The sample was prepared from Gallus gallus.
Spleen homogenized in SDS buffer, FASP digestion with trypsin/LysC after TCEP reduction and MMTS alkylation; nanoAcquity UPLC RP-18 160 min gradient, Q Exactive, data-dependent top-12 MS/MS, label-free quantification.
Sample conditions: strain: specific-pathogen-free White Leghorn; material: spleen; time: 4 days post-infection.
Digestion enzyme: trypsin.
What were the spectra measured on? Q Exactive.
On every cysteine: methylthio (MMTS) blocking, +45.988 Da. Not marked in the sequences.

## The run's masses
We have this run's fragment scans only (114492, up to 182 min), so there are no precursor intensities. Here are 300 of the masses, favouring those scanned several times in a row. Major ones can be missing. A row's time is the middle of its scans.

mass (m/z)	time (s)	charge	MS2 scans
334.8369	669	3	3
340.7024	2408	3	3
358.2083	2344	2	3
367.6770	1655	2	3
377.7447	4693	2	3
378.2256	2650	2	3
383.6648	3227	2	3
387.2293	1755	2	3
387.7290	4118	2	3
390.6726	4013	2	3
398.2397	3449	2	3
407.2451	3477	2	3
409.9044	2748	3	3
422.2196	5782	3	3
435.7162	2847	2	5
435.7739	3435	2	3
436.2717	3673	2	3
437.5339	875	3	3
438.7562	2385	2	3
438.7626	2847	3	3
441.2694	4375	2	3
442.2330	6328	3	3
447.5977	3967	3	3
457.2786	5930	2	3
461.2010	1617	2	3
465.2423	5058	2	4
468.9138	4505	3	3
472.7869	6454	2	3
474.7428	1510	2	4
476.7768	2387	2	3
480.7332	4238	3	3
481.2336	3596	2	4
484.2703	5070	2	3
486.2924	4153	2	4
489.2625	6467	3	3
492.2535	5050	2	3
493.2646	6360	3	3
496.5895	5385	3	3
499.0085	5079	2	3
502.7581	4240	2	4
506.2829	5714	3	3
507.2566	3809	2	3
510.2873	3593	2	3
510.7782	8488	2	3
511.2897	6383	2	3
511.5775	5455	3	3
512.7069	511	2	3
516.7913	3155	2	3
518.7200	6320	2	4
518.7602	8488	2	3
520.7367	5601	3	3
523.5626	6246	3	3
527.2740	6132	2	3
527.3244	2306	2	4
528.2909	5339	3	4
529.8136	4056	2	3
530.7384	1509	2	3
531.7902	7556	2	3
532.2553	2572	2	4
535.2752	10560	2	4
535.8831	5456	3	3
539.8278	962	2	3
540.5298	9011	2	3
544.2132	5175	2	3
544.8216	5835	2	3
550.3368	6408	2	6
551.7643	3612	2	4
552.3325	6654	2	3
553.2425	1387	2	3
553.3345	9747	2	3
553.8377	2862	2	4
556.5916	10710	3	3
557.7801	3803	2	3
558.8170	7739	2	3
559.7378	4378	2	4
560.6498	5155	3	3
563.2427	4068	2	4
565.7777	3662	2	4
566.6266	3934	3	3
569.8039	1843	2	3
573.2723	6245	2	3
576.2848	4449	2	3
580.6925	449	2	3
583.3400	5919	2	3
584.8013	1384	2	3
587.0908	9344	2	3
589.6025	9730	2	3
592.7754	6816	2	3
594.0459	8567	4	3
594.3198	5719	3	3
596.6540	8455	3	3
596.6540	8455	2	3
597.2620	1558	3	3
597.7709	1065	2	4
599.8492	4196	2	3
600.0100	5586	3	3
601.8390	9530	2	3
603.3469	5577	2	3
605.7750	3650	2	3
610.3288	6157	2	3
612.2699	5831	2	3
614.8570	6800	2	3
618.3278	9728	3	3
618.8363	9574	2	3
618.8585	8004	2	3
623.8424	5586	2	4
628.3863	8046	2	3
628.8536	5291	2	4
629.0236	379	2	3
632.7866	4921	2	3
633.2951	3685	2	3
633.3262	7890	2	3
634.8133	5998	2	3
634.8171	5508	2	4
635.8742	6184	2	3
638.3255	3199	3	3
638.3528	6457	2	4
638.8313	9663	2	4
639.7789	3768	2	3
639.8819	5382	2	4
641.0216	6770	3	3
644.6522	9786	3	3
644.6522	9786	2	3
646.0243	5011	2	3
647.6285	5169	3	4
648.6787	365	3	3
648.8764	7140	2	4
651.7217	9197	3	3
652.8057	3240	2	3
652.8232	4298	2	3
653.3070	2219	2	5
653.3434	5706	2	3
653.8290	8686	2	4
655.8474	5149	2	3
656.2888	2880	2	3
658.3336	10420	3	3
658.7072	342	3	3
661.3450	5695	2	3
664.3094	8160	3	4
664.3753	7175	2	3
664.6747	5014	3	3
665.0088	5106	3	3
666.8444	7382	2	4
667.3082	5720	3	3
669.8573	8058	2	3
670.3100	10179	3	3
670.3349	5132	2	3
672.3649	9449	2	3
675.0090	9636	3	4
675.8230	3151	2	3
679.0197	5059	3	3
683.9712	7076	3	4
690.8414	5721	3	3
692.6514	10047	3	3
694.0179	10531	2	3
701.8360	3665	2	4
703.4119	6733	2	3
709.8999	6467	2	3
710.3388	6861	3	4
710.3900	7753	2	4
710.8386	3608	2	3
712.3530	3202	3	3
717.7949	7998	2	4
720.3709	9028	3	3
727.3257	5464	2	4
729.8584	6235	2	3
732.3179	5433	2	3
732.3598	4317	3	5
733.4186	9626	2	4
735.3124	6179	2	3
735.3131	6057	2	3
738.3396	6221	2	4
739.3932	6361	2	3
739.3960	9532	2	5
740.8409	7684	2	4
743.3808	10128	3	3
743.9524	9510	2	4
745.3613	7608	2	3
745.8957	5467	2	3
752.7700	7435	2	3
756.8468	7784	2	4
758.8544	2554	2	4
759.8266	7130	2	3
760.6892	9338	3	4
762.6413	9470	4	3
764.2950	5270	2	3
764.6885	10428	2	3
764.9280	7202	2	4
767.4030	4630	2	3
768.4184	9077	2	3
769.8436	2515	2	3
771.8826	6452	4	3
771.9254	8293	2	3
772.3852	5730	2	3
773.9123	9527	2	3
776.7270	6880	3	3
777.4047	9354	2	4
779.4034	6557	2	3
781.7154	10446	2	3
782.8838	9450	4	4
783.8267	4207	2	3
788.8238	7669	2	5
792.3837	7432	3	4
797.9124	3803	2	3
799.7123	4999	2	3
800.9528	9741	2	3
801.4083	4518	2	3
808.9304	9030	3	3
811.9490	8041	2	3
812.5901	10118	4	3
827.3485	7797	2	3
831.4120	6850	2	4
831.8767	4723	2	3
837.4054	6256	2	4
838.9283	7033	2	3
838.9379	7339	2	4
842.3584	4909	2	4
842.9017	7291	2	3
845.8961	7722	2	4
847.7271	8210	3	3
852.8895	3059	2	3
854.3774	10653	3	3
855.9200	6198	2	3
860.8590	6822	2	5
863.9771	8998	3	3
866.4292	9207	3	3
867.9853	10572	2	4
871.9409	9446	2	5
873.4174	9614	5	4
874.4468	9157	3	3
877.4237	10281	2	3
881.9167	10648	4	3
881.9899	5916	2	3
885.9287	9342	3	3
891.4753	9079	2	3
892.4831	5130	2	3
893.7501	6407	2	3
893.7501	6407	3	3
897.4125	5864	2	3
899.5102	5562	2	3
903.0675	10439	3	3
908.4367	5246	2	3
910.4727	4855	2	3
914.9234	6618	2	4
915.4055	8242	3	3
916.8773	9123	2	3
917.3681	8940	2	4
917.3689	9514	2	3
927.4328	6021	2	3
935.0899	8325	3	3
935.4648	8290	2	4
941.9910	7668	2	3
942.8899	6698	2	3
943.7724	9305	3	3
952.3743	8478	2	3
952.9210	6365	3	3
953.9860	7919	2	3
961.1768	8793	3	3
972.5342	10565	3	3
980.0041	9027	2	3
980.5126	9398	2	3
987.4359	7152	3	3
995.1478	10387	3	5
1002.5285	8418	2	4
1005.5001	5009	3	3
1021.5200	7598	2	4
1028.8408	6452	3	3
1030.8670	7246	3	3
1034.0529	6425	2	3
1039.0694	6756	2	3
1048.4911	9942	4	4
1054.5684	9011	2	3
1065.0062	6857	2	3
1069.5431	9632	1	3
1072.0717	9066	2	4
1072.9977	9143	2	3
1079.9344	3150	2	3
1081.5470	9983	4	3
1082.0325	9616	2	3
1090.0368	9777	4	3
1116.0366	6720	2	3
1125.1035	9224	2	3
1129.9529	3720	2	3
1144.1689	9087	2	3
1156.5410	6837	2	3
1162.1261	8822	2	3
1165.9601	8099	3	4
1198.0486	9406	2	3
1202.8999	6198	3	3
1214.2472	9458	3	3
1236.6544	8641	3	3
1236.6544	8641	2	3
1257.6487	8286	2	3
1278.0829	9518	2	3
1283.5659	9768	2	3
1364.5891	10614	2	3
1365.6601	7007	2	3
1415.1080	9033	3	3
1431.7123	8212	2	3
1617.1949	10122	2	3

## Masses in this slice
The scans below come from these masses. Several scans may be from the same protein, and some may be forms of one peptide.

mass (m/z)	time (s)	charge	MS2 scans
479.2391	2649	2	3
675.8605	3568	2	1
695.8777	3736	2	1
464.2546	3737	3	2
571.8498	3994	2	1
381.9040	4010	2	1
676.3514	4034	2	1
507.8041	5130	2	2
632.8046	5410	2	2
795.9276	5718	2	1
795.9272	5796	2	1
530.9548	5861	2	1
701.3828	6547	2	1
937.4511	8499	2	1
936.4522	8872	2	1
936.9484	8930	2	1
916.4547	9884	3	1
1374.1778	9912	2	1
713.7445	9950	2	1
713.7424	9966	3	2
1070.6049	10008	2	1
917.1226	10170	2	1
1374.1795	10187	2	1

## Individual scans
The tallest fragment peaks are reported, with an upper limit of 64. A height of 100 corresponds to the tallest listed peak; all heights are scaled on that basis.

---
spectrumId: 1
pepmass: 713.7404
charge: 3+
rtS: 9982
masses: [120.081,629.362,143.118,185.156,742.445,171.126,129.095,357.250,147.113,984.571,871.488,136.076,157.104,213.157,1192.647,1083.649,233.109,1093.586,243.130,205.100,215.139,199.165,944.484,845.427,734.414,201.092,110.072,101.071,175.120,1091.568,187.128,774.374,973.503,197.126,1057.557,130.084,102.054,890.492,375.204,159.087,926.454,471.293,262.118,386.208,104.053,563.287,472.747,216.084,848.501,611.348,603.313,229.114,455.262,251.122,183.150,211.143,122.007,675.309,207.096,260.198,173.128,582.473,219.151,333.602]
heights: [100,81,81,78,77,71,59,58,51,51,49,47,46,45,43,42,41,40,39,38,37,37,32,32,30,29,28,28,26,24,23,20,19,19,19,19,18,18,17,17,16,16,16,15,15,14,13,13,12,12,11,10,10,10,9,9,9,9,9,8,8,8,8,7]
Possible sequences:
- AVFNGLNQVIVLELGTNPLK, fairly confident
Peak labels: immonium Q at 101.07 | immonium E at 102.05 | immonium F at 120.08 | a2 at 143.12 | y1 at 147.11 | y2 at 260.20 | y3 at 357.25 | internal-LNQV at 455.26 | y4 at 471.29 | y6-H2O at 611.35 | y6 at 629.36 | y7 at 742.45 | y8 at 871.49 | y9 at 984.57 | y10 at 1083.65

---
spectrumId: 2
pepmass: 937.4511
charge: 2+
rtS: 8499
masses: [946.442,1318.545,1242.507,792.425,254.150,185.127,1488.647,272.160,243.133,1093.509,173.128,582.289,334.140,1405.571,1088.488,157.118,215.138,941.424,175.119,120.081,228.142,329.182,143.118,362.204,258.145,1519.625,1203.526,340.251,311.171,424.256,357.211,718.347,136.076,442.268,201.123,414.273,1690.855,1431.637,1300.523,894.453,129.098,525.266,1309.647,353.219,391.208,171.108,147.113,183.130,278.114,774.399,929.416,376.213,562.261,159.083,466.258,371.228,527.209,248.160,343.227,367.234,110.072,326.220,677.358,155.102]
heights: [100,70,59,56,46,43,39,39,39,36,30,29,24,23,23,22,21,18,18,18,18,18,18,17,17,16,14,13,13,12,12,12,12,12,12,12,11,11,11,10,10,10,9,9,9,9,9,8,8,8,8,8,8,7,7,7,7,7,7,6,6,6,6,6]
Possible sequences:
- IASIGIN[+0.9840]DFCPLGYNTK with an M+1 precursor, fairly confident
Peak labels: immonium F at 120.08 | immonium Y at 136.08 | y1 at 147.11 | internal-SI-CO at 173.13 | b2 at 185.13 | internal-SI at 201.12 | y2 at 248.16 | b3-H2O at 254.15 | internal-SIG at 258.15 | b3 at 272.16 | internal-YN at 278.11 | internal-ASIG at 329.18 | y3 at 362.20 | b4-H2O at 367.23 | internal-SIGI at 371.23 | a5 at 414.27 | b5-H2O at 424.26 | b5 at 442.27 | y4 at 525.27 | y5 at 582.29 | y6-H2O at 677.36 | y7 at 792.43 | y8 at 941.42 | y9 at 1088.49 | y10 at 1203.53 | y11-H2O at 1300.52 | y11 at 1318.55 | y12 at 1431.64 | y13 at 1488.65

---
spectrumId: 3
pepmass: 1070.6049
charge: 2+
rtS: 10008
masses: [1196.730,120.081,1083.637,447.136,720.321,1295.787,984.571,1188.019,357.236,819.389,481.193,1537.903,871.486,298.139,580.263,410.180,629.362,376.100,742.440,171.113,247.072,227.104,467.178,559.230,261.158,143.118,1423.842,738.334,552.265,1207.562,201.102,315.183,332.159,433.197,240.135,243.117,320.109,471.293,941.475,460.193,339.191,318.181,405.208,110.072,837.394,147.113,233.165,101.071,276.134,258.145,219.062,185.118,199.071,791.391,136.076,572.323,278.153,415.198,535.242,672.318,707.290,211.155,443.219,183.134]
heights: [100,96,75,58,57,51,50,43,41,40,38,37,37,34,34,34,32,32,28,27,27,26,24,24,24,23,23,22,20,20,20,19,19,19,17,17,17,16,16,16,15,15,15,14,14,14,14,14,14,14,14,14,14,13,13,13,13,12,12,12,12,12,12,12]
Relative to scan 1, this peptide measures about 1.00 Da heavier. Recurring here: that scan's y1, y4, y6, y7, y8, y9 and y10.
Possible sequences:
- AVFN[+0.9840]GLNQVIVLELGTNPLK, fairly confident
Peak labels: immonium Q at 101.07 | immonium F at 120.08 | a2 at 143.12 | y1 at 147.11 | b2 at 171.11 | b3 at 318.18 | b4-H2O at 415.20 | y4 at 471.29 | y6 at 629.36 | y7 at 742.44 | y8 at 871.49 | y9 at 984.57 | y10 at 1083.64 | y11 at 1196.73 | y12 at 1295.79 | y13 at 1423.84 | y14 at 1537.90

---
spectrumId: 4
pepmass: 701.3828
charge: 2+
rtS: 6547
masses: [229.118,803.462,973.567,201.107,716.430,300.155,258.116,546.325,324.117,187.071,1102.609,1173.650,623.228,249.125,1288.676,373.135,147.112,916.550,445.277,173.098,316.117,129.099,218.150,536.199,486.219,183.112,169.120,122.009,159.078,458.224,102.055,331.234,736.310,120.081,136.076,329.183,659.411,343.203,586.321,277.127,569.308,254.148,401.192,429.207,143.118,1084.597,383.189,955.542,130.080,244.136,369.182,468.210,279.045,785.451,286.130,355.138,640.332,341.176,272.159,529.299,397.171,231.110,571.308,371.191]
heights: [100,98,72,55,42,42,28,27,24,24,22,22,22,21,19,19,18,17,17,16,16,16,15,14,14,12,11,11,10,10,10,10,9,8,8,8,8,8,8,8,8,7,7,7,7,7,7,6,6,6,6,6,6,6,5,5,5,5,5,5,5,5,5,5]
Possible sequences:
- IDAEGLSGLTNLAK, confident
Peak labels: immonium E at 102.06 | y1 at 147.11 | internal-DA-CO at 159.08 | internal-DA at 187.07 | y2 at 218.15 | b2 at 229.12 | a3 at 272.16 | b3 at 300.16 | internal-DAE at 316.12 | internal-LTN at 329.18 | y3 at 331.23 | internal-AEGL at 371.19 | internal-DAEG at 373.14 | y4 at 445.28 | a5 at 458.22 | b5-H2O at 468.21 | b5 at 486.22 | y5-NH3 at 529.30 | y5 at 546.33 | y6 at 659.41 | y7 at 716.43 | y8-H2O at 785.45 | y8 at 803.46 | y9 at 916.55 | y10 at 973.57 | y11-H2O at 1084.60 | y11 at 1102.61 | y12 at 1173.65 | y13 at 1288.68

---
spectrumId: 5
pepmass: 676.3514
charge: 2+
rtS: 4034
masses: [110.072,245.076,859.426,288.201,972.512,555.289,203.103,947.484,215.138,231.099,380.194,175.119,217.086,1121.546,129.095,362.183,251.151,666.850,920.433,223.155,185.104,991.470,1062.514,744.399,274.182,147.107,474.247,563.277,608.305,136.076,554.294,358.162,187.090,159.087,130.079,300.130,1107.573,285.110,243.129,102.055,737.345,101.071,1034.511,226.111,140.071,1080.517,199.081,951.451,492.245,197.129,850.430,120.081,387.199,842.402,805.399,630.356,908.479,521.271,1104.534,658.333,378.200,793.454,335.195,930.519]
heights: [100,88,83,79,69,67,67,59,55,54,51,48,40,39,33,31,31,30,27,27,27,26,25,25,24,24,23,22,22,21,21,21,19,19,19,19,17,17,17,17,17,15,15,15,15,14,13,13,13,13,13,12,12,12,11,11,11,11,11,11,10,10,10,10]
Possible sequences:
- ELHLN[+0.9840]NNELVR, confident
Peak labels: a1 at 102.06 | immonium H at 110.07 | y1 at 175.12 | a2 at 215.14 | b3-H2O at 362.18 | b3 at 380.19 | y9^2 at 555.29 | b5 at 608.31 | y5 at 630.36 | y6 at 744.40 | y7-NH3 at 842.40 | y7 at 859.43 | y8 at 972.51

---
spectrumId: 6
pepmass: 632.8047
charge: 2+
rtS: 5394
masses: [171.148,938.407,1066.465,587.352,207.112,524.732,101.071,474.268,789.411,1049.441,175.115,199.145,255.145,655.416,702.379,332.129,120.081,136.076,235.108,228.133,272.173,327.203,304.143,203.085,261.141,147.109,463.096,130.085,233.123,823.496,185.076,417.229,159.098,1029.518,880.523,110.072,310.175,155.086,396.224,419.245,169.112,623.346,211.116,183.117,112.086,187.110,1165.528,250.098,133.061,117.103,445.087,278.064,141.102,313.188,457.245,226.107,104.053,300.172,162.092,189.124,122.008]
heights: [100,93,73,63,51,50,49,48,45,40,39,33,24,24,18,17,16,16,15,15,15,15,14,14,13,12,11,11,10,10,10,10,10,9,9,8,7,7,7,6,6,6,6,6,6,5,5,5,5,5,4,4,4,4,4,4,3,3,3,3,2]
Possible sequences:
- VVQCSDLGLER, confident
Peak labels: immonium Q at 101.07 | immonium R-NH3 at 112.09 | a2 at 171.15 | b2 at 199.15 | internal-VQ at 228.13 | internal-QC at 278.06 | b3-NH3 at 310.18 | b3 at 327.20 | y4-NH3 at 457.25 | y4 at 474.27 | y9-H2O^2 at 524.73 | y5 at 587.35 | y6 at 702.38 | y7 at 789.41 | y8 at 938.41 | y9-NH3 at 1049.44 | y9 at 1066.47 | y10 at 1165.53

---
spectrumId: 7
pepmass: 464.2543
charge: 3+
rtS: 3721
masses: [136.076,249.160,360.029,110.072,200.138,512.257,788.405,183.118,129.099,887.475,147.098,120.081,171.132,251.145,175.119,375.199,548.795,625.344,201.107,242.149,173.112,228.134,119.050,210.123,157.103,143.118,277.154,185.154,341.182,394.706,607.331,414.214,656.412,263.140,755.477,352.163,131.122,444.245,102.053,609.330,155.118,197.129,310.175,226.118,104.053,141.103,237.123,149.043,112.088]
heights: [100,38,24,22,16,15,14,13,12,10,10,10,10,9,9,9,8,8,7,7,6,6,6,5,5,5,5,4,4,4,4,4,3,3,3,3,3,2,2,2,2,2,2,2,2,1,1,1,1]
Possible sequences:
- YIQVVYLHNNK, confident
Peak labels: immonium H at 110.07 | immonium Y at 136.08 | internal-QV-CO at 200.14 | internal-QV at 228.13 | internal-IQ at 242.15 | a2 at 249.16 | internal-VY at 263.14 | b2 at 277.15 | y3 at 375.20 | y6^2 at 394.71 | internal-YLH at 414.21 | y7^2 at 444.25 | y4 at 512.26 | y5 at 625.34 | y6 at 788.41 | y7 at 887.48

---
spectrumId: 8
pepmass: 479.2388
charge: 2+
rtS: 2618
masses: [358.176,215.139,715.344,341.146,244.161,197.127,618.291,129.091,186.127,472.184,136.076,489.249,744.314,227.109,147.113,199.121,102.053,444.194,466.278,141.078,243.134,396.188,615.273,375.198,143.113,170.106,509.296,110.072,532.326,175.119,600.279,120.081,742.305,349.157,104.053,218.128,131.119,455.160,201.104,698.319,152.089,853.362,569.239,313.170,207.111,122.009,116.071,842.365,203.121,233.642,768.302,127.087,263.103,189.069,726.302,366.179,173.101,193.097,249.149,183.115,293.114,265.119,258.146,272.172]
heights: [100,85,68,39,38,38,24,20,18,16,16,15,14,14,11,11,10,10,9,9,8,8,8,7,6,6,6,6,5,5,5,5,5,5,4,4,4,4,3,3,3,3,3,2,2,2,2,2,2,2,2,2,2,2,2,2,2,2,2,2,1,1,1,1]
Possible sequences:
- ELPENMPK, confident
Peak labels: a1 at 102.05 | immonium M at 104.05 | y1 at 147.11 | a2 at 215.14 | b2 at 243.13 | internal-PEN at 341.15 | y6^2 at 358.18 | internal-PENM at 472.18 | y4 at 489.25 | internal-PENMP at 569.24 | y5-H2O at 600.28 | y5 at 618.29 | y6-NH3 at 698.32 | y6 at 715.34

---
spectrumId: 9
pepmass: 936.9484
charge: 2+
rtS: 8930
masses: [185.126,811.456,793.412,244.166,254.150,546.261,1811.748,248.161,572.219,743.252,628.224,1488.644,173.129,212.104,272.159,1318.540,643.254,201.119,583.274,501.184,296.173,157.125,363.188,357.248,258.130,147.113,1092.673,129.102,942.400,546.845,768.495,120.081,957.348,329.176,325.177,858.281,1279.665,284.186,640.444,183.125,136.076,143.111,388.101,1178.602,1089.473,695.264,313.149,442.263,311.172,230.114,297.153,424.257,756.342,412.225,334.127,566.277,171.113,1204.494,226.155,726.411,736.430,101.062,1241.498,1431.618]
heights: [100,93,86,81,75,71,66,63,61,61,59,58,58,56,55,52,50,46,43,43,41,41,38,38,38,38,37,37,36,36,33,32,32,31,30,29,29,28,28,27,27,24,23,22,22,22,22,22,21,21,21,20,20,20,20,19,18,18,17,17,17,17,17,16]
Possible sequences:
- IASIGINDFCPLGYN[+0.9840]TK, confident
Peak labels: immonium F at 120.08 | y1-H2O at 129.10 | immonium Y at 136.08 | y1 at 147.11 | b2 at 185.13 | a3 at 244.17 | y2 at 248.16 | b3-H2O at 254.15 | b3 at 272.16 | y3 at 363.19 | b5-H2O at 424.26 | b5 at 442.26 | y5 at 583.27 | y7 at 793.41 | y8 at 942.40 | y9 at 1089.47 | y10 at 1204.49 | y11 at 1318.54 | y12 at 1431.62 | y13 at 1488.64

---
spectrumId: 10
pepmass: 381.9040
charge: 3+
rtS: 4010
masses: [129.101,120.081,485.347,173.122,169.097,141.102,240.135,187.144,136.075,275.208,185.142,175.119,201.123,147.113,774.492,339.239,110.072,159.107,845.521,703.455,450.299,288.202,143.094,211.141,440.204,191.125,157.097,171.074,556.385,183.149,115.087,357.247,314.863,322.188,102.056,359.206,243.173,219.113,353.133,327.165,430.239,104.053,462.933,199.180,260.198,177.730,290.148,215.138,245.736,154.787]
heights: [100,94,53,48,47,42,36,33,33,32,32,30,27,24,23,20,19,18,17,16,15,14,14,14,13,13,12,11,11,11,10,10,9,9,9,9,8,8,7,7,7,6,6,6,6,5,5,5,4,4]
Possible sequences:
- ISPAAFAPLKK with an M+1 precursor, confident
Peak labels: immonium F at 120.08 | y1-H2O at 129.10 | y1 at 147.11 | b2 at 201.12 | internal-PAA at 240.14 | y4^2 at 243.17 | y2 at 275.21 | internal-AAF at 290.15 | y9^3 at 314.86 | internal-SPAA at 327.17 | internal-PLK at 339.24 | y4 at 485.35 | y5 at 556.39 | y6 at 703.46 | y7 at 774.49 | y8 at 845.52

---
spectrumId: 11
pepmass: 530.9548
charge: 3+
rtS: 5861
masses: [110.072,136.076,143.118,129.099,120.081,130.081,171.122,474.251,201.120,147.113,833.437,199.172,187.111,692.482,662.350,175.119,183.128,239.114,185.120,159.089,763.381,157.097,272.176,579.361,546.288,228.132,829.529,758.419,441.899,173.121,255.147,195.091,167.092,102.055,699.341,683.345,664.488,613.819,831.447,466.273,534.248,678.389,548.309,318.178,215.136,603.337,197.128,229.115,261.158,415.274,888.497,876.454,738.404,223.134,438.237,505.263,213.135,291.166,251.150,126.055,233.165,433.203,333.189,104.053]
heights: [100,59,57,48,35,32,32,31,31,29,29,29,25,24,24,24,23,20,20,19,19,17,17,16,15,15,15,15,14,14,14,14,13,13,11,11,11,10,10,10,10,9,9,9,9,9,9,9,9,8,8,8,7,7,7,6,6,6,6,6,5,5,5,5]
Possible sequences:
- GLPPSLTELHLDGNK, confident
Peak labels: immonium E at 102.06 | immonium H at 110.07 | a2 at 143.12 | y1 at 147.11 | y2 at 261.16 | y3 at 318.18 | y4 at 433.20 | y12^3 at 441.90 | y13^3 at 474.25 | y5 at 546.29 | y11^2 at 613.82 | y12^2 at 662.35 | y6 at 683.35 | y14-H2O^2 at 758.42

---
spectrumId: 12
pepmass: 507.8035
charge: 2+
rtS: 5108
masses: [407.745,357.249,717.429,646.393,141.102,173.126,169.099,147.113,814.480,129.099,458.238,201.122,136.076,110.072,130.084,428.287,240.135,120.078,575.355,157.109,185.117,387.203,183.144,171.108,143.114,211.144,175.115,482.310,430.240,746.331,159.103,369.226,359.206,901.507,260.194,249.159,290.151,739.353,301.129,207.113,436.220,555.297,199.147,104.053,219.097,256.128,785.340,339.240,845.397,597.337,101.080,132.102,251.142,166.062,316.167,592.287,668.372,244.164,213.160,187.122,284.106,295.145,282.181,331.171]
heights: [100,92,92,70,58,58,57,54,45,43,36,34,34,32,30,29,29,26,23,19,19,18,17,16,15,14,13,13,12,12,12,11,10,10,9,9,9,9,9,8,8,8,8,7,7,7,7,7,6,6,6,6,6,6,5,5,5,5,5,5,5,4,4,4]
Possible sequences:
- ISPAAFAPLK, confident
Peak labels: y1-NH3 at 130.08 | internal-PA-CO at 141.10 | y1 at 147.11 | internal-PA at 169.10 | a2 at 173.13 | b2 at 201.12 | internal-PL at 211.14 | internal-PAA at 240.14 | internal-SPA at 256.13 | y2 at 260.19 | internal-APL at 282.18 | internal-AAF at 290.15 | internal-FAP at 316.17 | y3-H2O at 339.24 | y3 at 357.25 | internal-PAAF at 387.20 | y8^2 at 407.75 | y4 at 428.29 | internal-PAAFA at 458.24 | y5 at 575.36 | y6 at 646.39 | y7 at 717.43 | y8 at 814.48 | y9 at 901.51

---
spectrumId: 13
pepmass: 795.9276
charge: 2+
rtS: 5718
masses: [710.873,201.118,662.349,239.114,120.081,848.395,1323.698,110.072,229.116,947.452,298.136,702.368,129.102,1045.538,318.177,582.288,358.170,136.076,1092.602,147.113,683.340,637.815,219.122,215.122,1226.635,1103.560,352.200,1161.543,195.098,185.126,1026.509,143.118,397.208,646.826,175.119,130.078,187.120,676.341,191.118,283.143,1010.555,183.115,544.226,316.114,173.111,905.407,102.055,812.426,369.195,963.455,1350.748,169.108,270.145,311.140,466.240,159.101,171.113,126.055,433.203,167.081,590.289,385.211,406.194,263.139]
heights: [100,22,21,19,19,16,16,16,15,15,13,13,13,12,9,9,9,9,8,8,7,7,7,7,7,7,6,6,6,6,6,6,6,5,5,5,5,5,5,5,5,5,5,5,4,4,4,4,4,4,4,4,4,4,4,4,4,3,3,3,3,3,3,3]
The same neutral mass as scan 11, in a different charge state, but 2 min earlier. Shared peaks include that scan's y1, y3, y4, y6 and y12^2.
Possible sequences:
- GLPPSLTELHLDGNK, confident
Peak labels: immonium E at 102.06 | immonium H at 110.07 | y1-H2O at 129.10 | a2 at 143.12 | y1 at 147.11 | b2 at 171.11 | y3 at 318.18 | y4 at 433.20 | y12^2 at 662.35 | y6 at 683.34 | y13-NH3^2 at 702.37 | y13^2 at 710.87 | y9 at 1026.51 | y11 at 1226.64 | y12 at 1323.70

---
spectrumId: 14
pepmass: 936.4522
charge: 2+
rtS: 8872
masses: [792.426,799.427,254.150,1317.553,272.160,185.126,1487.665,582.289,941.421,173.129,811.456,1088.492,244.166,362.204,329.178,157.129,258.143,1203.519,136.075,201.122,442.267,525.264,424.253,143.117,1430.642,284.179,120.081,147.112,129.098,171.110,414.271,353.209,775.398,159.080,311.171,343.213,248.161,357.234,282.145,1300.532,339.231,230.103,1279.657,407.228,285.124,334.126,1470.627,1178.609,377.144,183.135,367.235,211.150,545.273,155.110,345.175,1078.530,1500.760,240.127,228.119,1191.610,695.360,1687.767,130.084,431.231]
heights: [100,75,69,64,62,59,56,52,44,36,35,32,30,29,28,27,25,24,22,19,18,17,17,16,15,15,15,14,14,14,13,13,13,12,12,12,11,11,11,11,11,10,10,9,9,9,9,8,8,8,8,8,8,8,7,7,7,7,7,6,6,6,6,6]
Compared with scan 9, this peptide measures about 0.99 Da lighter. Shared peaks include scan 9's b2, b3, b5, y1 and y2. Shifted by that mass: that scan's y3 to 362.20, y5 to 582.29, y7 to 792.43, y8 to 941.42, y9 to 1088.49.
Possible sequences:
- IASIGINDFCPLGYNTK, confident
Peak labels: immonium F at 120.08 | y1-NH3 at 130.08 | immonium Y at 136.08 | y1 at 147.11 | internal-SI-CO at 173.13 | b2 at 185.13 | internal-SI at 201.12 | a3 at 244.17 | y2 at 248.16 | b3-H2O at 254.15 | internal-SIG at 258.14 | b3 at 272.16 | y3-NH3 at 345.18 | y3 at 362.20 | b4-H2O at 367.24 | internal-NDF at 377.14 | a5 at 414.27 | b5-H2O at 424.25 | internal-PLGY at 431.23 | b5 at 442.27 | y4 at 525.26 | internal-PLGYN at 545.27 | y5 at 582.29 | y7-NH3 at 775.40 | y7 at 792.43 | y8 at 941.42 | y9 at 1088.49 | y10 at 1203.52 | y11-NH3 at 1300.53 | y11 at 1317.55 | y12 at 1430.64 | y13-NH3 at 1470.63 | y13 at 1487.67 | y15 at 1687.77

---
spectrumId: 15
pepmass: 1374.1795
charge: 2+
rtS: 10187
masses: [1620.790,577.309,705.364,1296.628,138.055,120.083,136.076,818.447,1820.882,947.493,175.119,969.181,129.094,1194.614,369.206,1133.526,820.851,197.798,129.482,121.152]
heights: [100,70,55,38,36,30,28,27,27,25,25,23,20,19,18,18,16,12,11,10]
Possible sequences:
- ATYSGVSLFSNPVQYWEIQPSAFR, fairly confident
Peak labels: immonium F at 120.08 | immonium Y at 136.08 | y1 at 175.12 | y5 at 577.31 | y6 at 705.36 | y7 at 818.45 | y8 at 947.49 | y10 at 1296.63 | y13 at 1620.79

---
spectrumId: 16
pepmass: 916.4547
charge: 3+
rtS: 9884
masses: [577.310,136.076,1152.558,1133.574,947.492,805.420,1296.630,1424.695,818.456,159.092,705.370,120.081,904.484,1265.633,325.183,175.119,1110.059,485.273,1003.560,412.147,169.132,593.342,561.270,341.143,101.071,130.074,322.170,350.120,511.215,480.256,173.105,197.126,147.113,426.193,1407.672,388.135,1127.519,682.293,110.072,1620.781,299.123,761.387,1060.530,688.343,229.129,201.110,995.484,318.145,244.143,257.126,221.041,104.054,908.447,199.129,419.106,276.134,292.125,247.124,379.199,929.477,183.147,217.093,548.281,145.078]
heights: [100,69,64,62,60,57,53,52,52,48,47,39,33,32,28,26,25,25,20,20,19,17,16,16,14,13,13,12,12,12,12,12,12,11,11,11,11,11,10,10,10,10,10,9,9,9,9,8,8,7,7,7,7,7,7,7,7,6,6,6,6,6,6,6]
Same neutral mass as scan 15, in a different charge state, but 5 min earlier. Recurring here: scan 15's y1, y5, y6, y7, y8 and y10.
Possible sequences:
- ATYSGVSLFSNPVQYWEIQPSAFR, fairly confident
Peak labels: immonium Q at 101.07 | immonium F at 120.08 | immonium Y at 136.08 | immonium W at 159.09 | internal-PV-CO at 169.13 | y1 at 175.12 | internal-PV at 197.13 | b3-H2O at 318.15 | y4 at 480.26 | b6-H2O at 561.27 | y5 at 577.31 | y6-NH3 at 688.34 | y6 at 705.37 | b8-H2O at 761.39 | y7 at 818.46 | b9-H2O at 908.45 | y8-H2O at 929.48 | y8 at 947.49 | b10-H2O at 995.48 | b11 at 1127.52 | y9 at 1133.57 | y10 at 1296.63 | y11-NH3 at 1407.67 | y11 at 1424.70

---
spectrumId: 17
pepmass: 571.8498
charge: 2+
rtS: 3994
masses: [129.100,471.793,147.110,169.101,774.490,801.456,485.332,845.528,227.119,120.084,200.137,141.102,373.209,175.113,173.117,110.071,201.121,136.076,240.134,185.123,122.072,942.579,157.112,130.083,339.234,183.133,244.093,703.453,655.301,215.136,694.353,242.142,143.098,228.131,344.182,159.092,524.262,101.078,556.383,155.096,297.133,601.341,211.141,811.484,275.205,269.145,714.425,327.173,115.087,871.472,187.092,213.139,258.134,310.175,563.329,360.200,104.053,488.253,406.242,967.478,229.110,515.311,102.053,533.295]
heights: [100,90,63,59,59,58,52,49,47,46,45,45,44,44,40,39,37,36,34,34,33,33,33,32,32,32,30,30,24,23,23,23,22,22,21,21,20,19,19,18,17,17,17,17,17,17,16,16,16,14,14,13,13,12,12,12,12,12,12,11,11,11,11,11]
Relative to scan 12, this peptide measures about 128.09 Da heavier. Recurring here: that scan's b2 and y1. Shifted by that mass: scan 12's y4 to 556.38 (y5 here), y5 to 703.45 (y6 here), y6 to 774.49 (y7 here), y7 to 845.53 (y8 here), y8 to 942.58 (y9 here).
Possible sequences:
- ISPAAFAPLKK, confident
Peak labels: y1 at 147.11 | b2 at 201.12 | internal-PAA at 240.13 | y2 at 275.21 | y9^2 at 471.79 | y10^2 at 515.31 | y5 at 556.38 | prec-NH3^2 at 563.33 | y6 at 703.45 | y7 at 774.49 | y8 at 845.53 | y9 at 942.58

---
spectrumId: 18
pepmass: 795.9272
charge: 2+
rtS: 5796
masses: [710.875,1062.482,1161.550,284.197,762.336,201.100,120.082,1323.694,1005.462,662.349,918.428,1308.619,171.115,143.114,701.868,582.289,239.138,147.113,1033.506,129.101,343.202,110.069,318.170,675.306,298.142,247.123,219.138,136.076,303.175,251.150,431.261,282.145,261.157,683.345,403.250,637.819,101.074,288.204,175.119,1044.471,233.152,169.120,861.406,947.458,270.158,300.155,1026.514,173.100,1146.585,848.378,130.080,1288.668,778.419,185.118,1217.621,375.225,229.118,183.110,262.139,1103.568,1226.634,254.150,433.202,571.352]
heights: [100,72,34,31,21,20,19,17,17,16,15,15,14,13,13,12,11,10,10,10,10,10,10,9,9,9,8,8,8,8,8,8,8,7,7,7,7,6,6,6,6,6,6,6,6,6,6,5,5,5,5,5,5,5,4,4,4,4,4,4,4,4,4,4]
Same precursor as scan 13. The peaks in common include scan 13's y1, y4, y6, y9, y11, y12, y12^2 and y13^2.
Possible sequences:
- GLPPSLTELHLDGNK, confident
Peak labels: immonium H at 110.07 | y1-H2O at 129.10 | y1 at 147.11 | b2 at 171.12 | y2 at 261.16 | internal-PPS at 282.15 | y4 at 433.20 | y12^2 at 662.35 | y6 at 683.35 | y13-H2O^2 at 701.87 | y13^2 at 710.88 | y7-H2O at 778.42 | y9 at 1026.51 | y11 at 1226.63 | y12 at 1323.69

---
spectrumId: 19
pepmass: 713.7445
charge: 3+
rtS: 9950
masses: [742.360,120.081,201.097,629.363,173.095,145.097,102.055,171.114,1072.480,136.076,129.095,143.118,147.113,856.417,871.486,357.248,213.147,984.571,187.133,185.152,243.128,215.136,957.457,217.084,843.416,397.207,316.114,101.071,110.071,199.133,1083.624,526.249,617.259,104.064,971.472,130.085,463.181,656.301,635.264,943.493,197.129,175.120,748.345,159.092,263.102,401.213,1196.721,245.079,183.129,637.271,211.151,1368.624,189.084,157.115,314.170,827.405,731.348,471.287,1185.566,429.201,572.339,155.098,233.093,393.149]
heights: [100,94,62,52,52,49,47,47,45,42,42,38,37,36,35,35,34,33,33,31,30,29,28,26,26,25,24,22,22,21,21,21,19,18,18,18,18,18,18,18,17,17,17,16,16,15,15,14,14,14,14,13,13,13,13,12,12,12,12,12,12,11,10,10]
The same precursor as scan 1. Recurring here: that scan's y1, y3, y4, y6, y8, y9 and y10.
Possible sequences:
- AVFNGLNQVIVLELGTNPLK, confident
Peak labels: immonium Q at 101.07 | immonium E at 102.06 | immonium F at 120.08 | y1-NH3 at 130.09 | a2 at 143.12 | y1 at 147.11 | b2 at 171.11 | y3 at 357.25 | y4 at 471.29 | y5 at 572.34 | y6 at 629.36 | b8-NH3 at 827.41 | y8 at 871.49 | b9 at 943.49 | y9 at 984.57 | y10 at 1083.62 | y11 at 1196.72

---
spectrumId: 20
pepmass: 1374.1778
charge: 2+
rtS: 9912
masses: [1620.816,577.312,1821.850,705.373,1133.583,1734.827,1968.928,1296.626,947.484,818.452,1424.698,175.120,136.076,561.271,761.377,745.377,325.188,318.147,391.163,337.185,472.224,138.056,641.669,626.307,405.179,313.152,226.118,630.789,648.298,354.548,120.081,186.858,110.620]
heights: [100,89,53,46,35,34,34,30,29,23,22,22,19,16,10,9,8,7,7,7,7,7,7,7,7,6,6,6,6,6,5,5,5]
Same neutral mass as scan 16, at another charge and at about the same time. The peaks in common include that scan's y1, y5, y6, y7, y8, y9, y10 and y11.
Possible sequences:
- ATYSGVSLFSNPVQYWEIQPSAFR, fairly confident
Peak labels: immonium F at 120.08 | immonium Y at 136.08 | y1 at 175.12 | internal-QP at 226.12 | internal-QPS at 313.15 | b3-H2O at 318.15 | internal-PVQ at 325.19 | b4-H2O at 405.18 | b6-H2O at 561.27 | y5 at 577.31 | b7-H2O at 648.30 | y6 at 705.37 | b8-H2O at 761.38 | y7 at 818.45 | y8 at 947.48 | y9 at 1133.58 | y10 at 1296.63 | y11 at 1424.70 | y13 at 1620.82 | y14 at 1734.83 | y16 at 1968.93

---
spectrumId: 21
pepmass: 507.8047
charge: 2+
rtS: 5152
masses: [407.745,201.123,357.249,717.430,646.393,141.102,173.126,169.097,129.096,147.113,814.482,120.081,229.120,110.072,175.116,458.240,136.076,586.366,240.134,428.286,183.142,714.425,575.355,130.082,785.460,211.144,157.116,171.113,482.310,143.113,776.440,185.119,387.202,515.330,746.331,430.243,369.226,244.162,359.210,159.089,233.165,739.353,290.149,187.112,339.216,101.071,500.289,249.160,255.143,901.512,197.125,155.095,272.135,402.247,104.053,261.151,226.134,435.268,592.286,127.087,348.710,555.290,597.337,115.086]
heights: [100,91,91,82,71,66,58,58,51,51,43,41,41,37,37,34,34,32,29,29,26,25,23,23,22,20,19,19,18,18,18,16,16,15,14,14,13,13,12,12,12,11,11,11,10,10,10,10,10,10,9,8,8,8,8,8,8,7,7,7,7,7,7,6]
Same precursor as scan 12. Shared peaks include that scan's y3, y4, y5, y6, y7, y8, y8^2 and y9.
Possible sequences:
- ISPAAFAPLK, confident
Peak labels: immonium F at 120.08 | internal-PA-CO at 141.10 | y1 at 147.11 | internal-PA at 169.10 | a2 at 173.13 | b2 at 201.12 | internal-PL at 211.14 | internal-PAA at 240.13 | internal-AAF at 290.15 | y3 at 357.25 | internal-PAAF at 387.20 | y8^2 at 407.75 | y4 at 428.29 | internal-PAAFA at 458.24 | internal-PAAFAP at 555.29 | y5 at 575.36 | y6 at 646.39 | y7 at 717.43 | y8 at 814.48 | y9 at 901.51
Probably co-isolated: DLAQALINR [z=2] - b2 at 229.12 | y3 at 402.25 | y4 at 515.33 | y5 at 586.37 | y6 at 714.43 | y7 at 785.46

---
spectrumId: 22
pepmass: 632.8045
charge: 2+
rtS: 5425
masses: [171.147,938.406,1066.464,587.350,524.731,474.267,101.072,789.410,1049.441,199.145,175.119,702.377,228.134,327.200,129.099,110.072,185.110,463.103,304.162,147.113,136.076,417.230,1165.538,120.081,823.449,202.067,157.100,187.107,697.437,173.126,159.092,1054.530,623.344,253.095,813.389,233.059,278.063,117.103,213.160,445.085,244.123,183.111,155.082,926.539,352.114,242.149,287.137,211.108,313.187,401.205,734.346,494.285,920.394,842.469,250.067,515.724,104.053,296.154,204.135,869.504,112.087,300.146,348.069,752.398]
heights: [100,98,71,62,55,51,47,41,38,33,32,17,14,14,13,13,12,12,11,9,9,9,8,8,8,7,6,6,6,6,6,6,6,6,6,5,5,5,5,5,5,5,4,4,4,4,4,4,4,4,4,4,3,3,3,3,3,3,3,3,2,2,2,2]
The same precursor as scan 6. Recurring here: scan 6's b3, y4, y5, y6, y7, y8, y9 and y10.
Possible sequences:
- VVQCSDLGLER, confident
Peak labels: immonium Q at 101.07 | immonium R-NH3 at 112.09 | a2 at 171.15 | y1 at 175.12 | b2 at 199.15 | internal-VQ at 228.13 | internal-QC-CO at 250.07 | internal-QC at 278.06 | y2-NH3 at 287.14 | y2 at 304.16 | b3 at 327.20 | y4 at 474.27 | y9-H2O^2 at 524.73 | y5 at 587.35 | y6 at 702.38 | y7 at 789.41 | y8-H2O at 920.39 | y8 at 938.41 | y9-NH3 at 1049.44 | y9 at 1066.46 | y10 at 1165.54

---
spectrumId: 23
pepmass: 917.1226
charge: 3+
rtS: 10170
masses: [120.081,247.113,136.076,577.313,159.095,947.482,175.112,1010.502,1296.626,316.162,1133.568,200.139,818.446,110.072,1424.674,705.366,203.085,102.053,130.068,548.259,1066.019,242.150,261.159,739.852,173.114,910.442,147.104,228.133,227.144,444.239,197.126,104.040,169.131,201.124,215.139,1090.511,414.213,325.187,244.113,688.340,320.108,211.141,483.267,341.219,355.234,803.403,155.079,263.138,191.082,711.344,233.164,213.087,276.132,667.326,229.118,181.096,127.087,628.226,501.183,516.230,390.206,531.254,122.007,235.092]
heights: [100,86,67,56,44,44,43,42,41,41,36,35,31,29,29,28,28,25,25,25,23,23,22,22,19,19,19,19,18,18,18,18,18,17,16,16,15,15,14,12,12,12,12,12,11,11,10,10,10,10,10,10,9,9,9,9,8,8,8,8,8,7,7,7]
Possible sequences:
- ATYSGVSLFSNPVQYWEIQPSAFR with an M+2 precursor, fairly confident
Peak labels: immonium E at 102.05 | immonium F at 120.08 | immonium Y at 136.08 | b2-H2O at 155.08 | internal-PVQ at 325.19 | y5 at 577.31 | y6-NH3 at 688.34 | y6 at 705.37 | y7 at 818.45 | prec-H2O^3 at 910.44 | y8 at 947.48 | y9 at 1133.57 | y10 at 1296.63 | y11 at 1424.67

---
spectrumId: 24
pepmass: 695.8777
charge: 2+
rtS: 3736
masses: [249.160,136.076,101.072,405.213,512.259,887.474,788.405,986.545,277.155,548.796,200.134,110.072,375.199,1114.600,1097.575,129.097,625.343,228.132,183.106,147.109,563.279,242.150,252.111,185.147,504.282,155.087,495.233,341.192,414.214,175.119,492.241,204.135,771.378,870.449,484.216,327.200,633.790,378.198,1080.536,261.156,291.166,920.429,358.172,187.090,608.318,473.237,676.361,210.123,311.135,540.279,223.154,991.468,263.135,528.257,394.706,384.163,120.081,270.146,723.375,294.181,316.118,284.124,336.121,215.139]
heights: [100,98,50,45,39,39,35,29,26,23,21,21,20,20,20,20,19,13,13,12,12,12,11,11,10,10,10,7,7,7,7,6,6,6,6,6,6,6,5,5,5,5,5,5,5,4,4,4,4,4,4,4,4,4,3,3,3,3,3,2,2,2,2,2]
Same neutral mass as scan 7, at another charge and at about the same time. The peaks in common include scan 7's b2, y3, y4, y5, y6, y6^2 and y7.
Possible sequences:
- YIQVVYLHNNK, confident
Peak labels: immonium Q at 101.07 | immonium H at 110.07 | immonium Y at 136.08 | internal-IQ at 242.15 | a2 at 249.16 | internal-HN at 252.11 | y2 at 261.16 | b2 at 277.16 | y3-NH3 at 358.17 | y3 at 375.20 | y6^2 at 394.71 | b3 at 405.21 | internal-YLH at 414.21 | y4-NH3 at 495.23 | b4 at 504.28 | y4 at 512.26 | internal-YLHN at 528.26 | y5-NH3 at 608.32 | y5 at 625.34 | y6-NH3 at 771.38 | y6 at 788.41 | y7-NH3 at 870.45 | y7 at 887.47 | y8 at 986.55 | y9-NH3 at 1097.58 | y9 at 1114.60

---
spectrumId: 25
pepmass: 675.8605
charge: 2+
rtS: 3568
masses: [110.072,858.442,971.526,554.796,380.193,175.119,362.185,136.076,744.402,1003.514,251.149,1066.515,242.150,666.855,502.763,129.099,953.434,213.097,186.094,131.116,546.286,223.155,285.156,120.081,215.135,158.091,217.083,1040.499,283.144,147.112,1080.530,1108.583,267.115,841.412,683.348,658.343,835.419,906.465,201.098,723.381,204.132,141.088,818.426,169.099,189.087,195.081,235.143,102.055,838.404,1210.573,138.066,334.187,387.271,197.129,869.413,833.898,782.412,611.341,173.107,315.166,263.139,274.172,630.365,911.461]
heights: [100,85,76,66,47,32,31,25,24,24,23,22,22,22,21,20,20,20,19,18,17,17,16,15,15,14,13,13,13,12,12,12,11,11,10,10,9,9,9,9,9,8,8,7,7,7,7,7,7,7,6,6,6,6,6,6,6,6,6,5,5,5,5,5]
Against scan 5, the neutral mass is about 0.98 Da lighter. Recurring here: that scan's b3, y1 and y6. Moved by the same mass, divided by the ion's charge: that scan's y7 to 858.44, y8 to 971.53, y9^2 to 554.80.
Possible sequences:
- ELHLNNNELVR, confident
Peak labels: a1 at 102.06 | immonium H at 110.07 | y1-NH3 at 158.09 | y1 at 175.12 | internal-LH-CO at 223.16 | internal-LH at 251.15 | b3-H2O at 362.19 | b3 at 380.19 | y3 at 387.27 | y9-NH3^2 at 546.29 | y9^2 at 554.80 | y10^2 at 611.34 | prec-H2O^2 at 666.86 | y6 at 744.40 | y7-NH3 at 841.41 | y7 at 858.44 | y8 at 971.53 | y9 at 1108.58
Probably co-isolated: FYEEVHELER [z=2] - y5 at 683.35 | y6 at 782.41 | y7 at 911.46 | y8 at 1040.50

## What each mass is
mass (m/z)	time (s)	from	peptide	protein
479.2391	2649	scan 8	ELPENMPK	DCN
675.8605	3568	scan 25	ELHLNNNELVR	DCN
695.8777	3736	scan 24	YIQVVYLHNNK	DCN
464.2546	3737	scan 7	YIQVVYLHNNK	DCN
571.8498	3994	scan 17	ISPAAFAPLKK	DCN
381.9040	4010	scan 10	ISPAAFAPLKK with an M+1 precursor	DCN
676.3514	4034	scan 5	ELHLN[+0.9840]NNELVR	DCN
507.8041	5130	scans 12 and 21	ISPAAFAPLK	DCN
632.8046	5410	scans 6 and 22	VVQCSDLGLER	DCN
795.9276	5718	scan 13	GLPPSLTELHLDGNK	DCN
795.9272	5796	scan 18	GLPPSLTELHLDGNK	DCN
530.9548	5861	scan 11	GLPPSLTELHLDGNK	DCN
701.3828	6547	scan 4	IDAEGLSGLTNLAK	DCN
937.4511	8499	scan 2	IASIGIN[+0.9840]DFCPLGYNTK with an M+1 precursor	DCN
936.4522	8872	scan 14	IASIGINDFCPLGYNTK	DCN
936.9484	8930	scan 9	IASIGINDFCPLGYN[+0.9840]TK	DCN
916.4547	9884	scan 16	ATYSGVSLFSNPVQYWEIQPSAFR	DCN
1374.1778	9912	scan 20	ATYSGVSLFSNPVQYWEIQPSAFR	DCN
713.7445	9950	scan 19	AVFNGLNQVIVLELGTNPLK	DCN
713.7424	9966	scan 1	AVFNGLNQVIVLELGTNPLK	DCN
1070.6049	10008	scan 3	AVFN[+0.9840]GLNQVIVLELGTNPLK	DCN
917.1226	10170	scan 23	ATYSGVSLFSNPVQYWEIQPSAFR with an M+2 precursor	DCN
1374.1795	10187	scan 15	ATYSGVSLFSNPVQYWEIQPSAFR	DCN

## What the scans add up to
- Scans 1, 2, 3, 4, 5, 6, 7, 8, 9, 10, 11, 12, 13, 14, 15, 16, 17, 18, 19, 20, 21, 22, 23, 24 and 25: 11 peptides of Decorin (DCN, P28675). These scans cover residues 62-72, 118-128, 141-148, 166-185, 216-230, 234-247, 271-281, 291-318 and 320-343 of its 357 residues.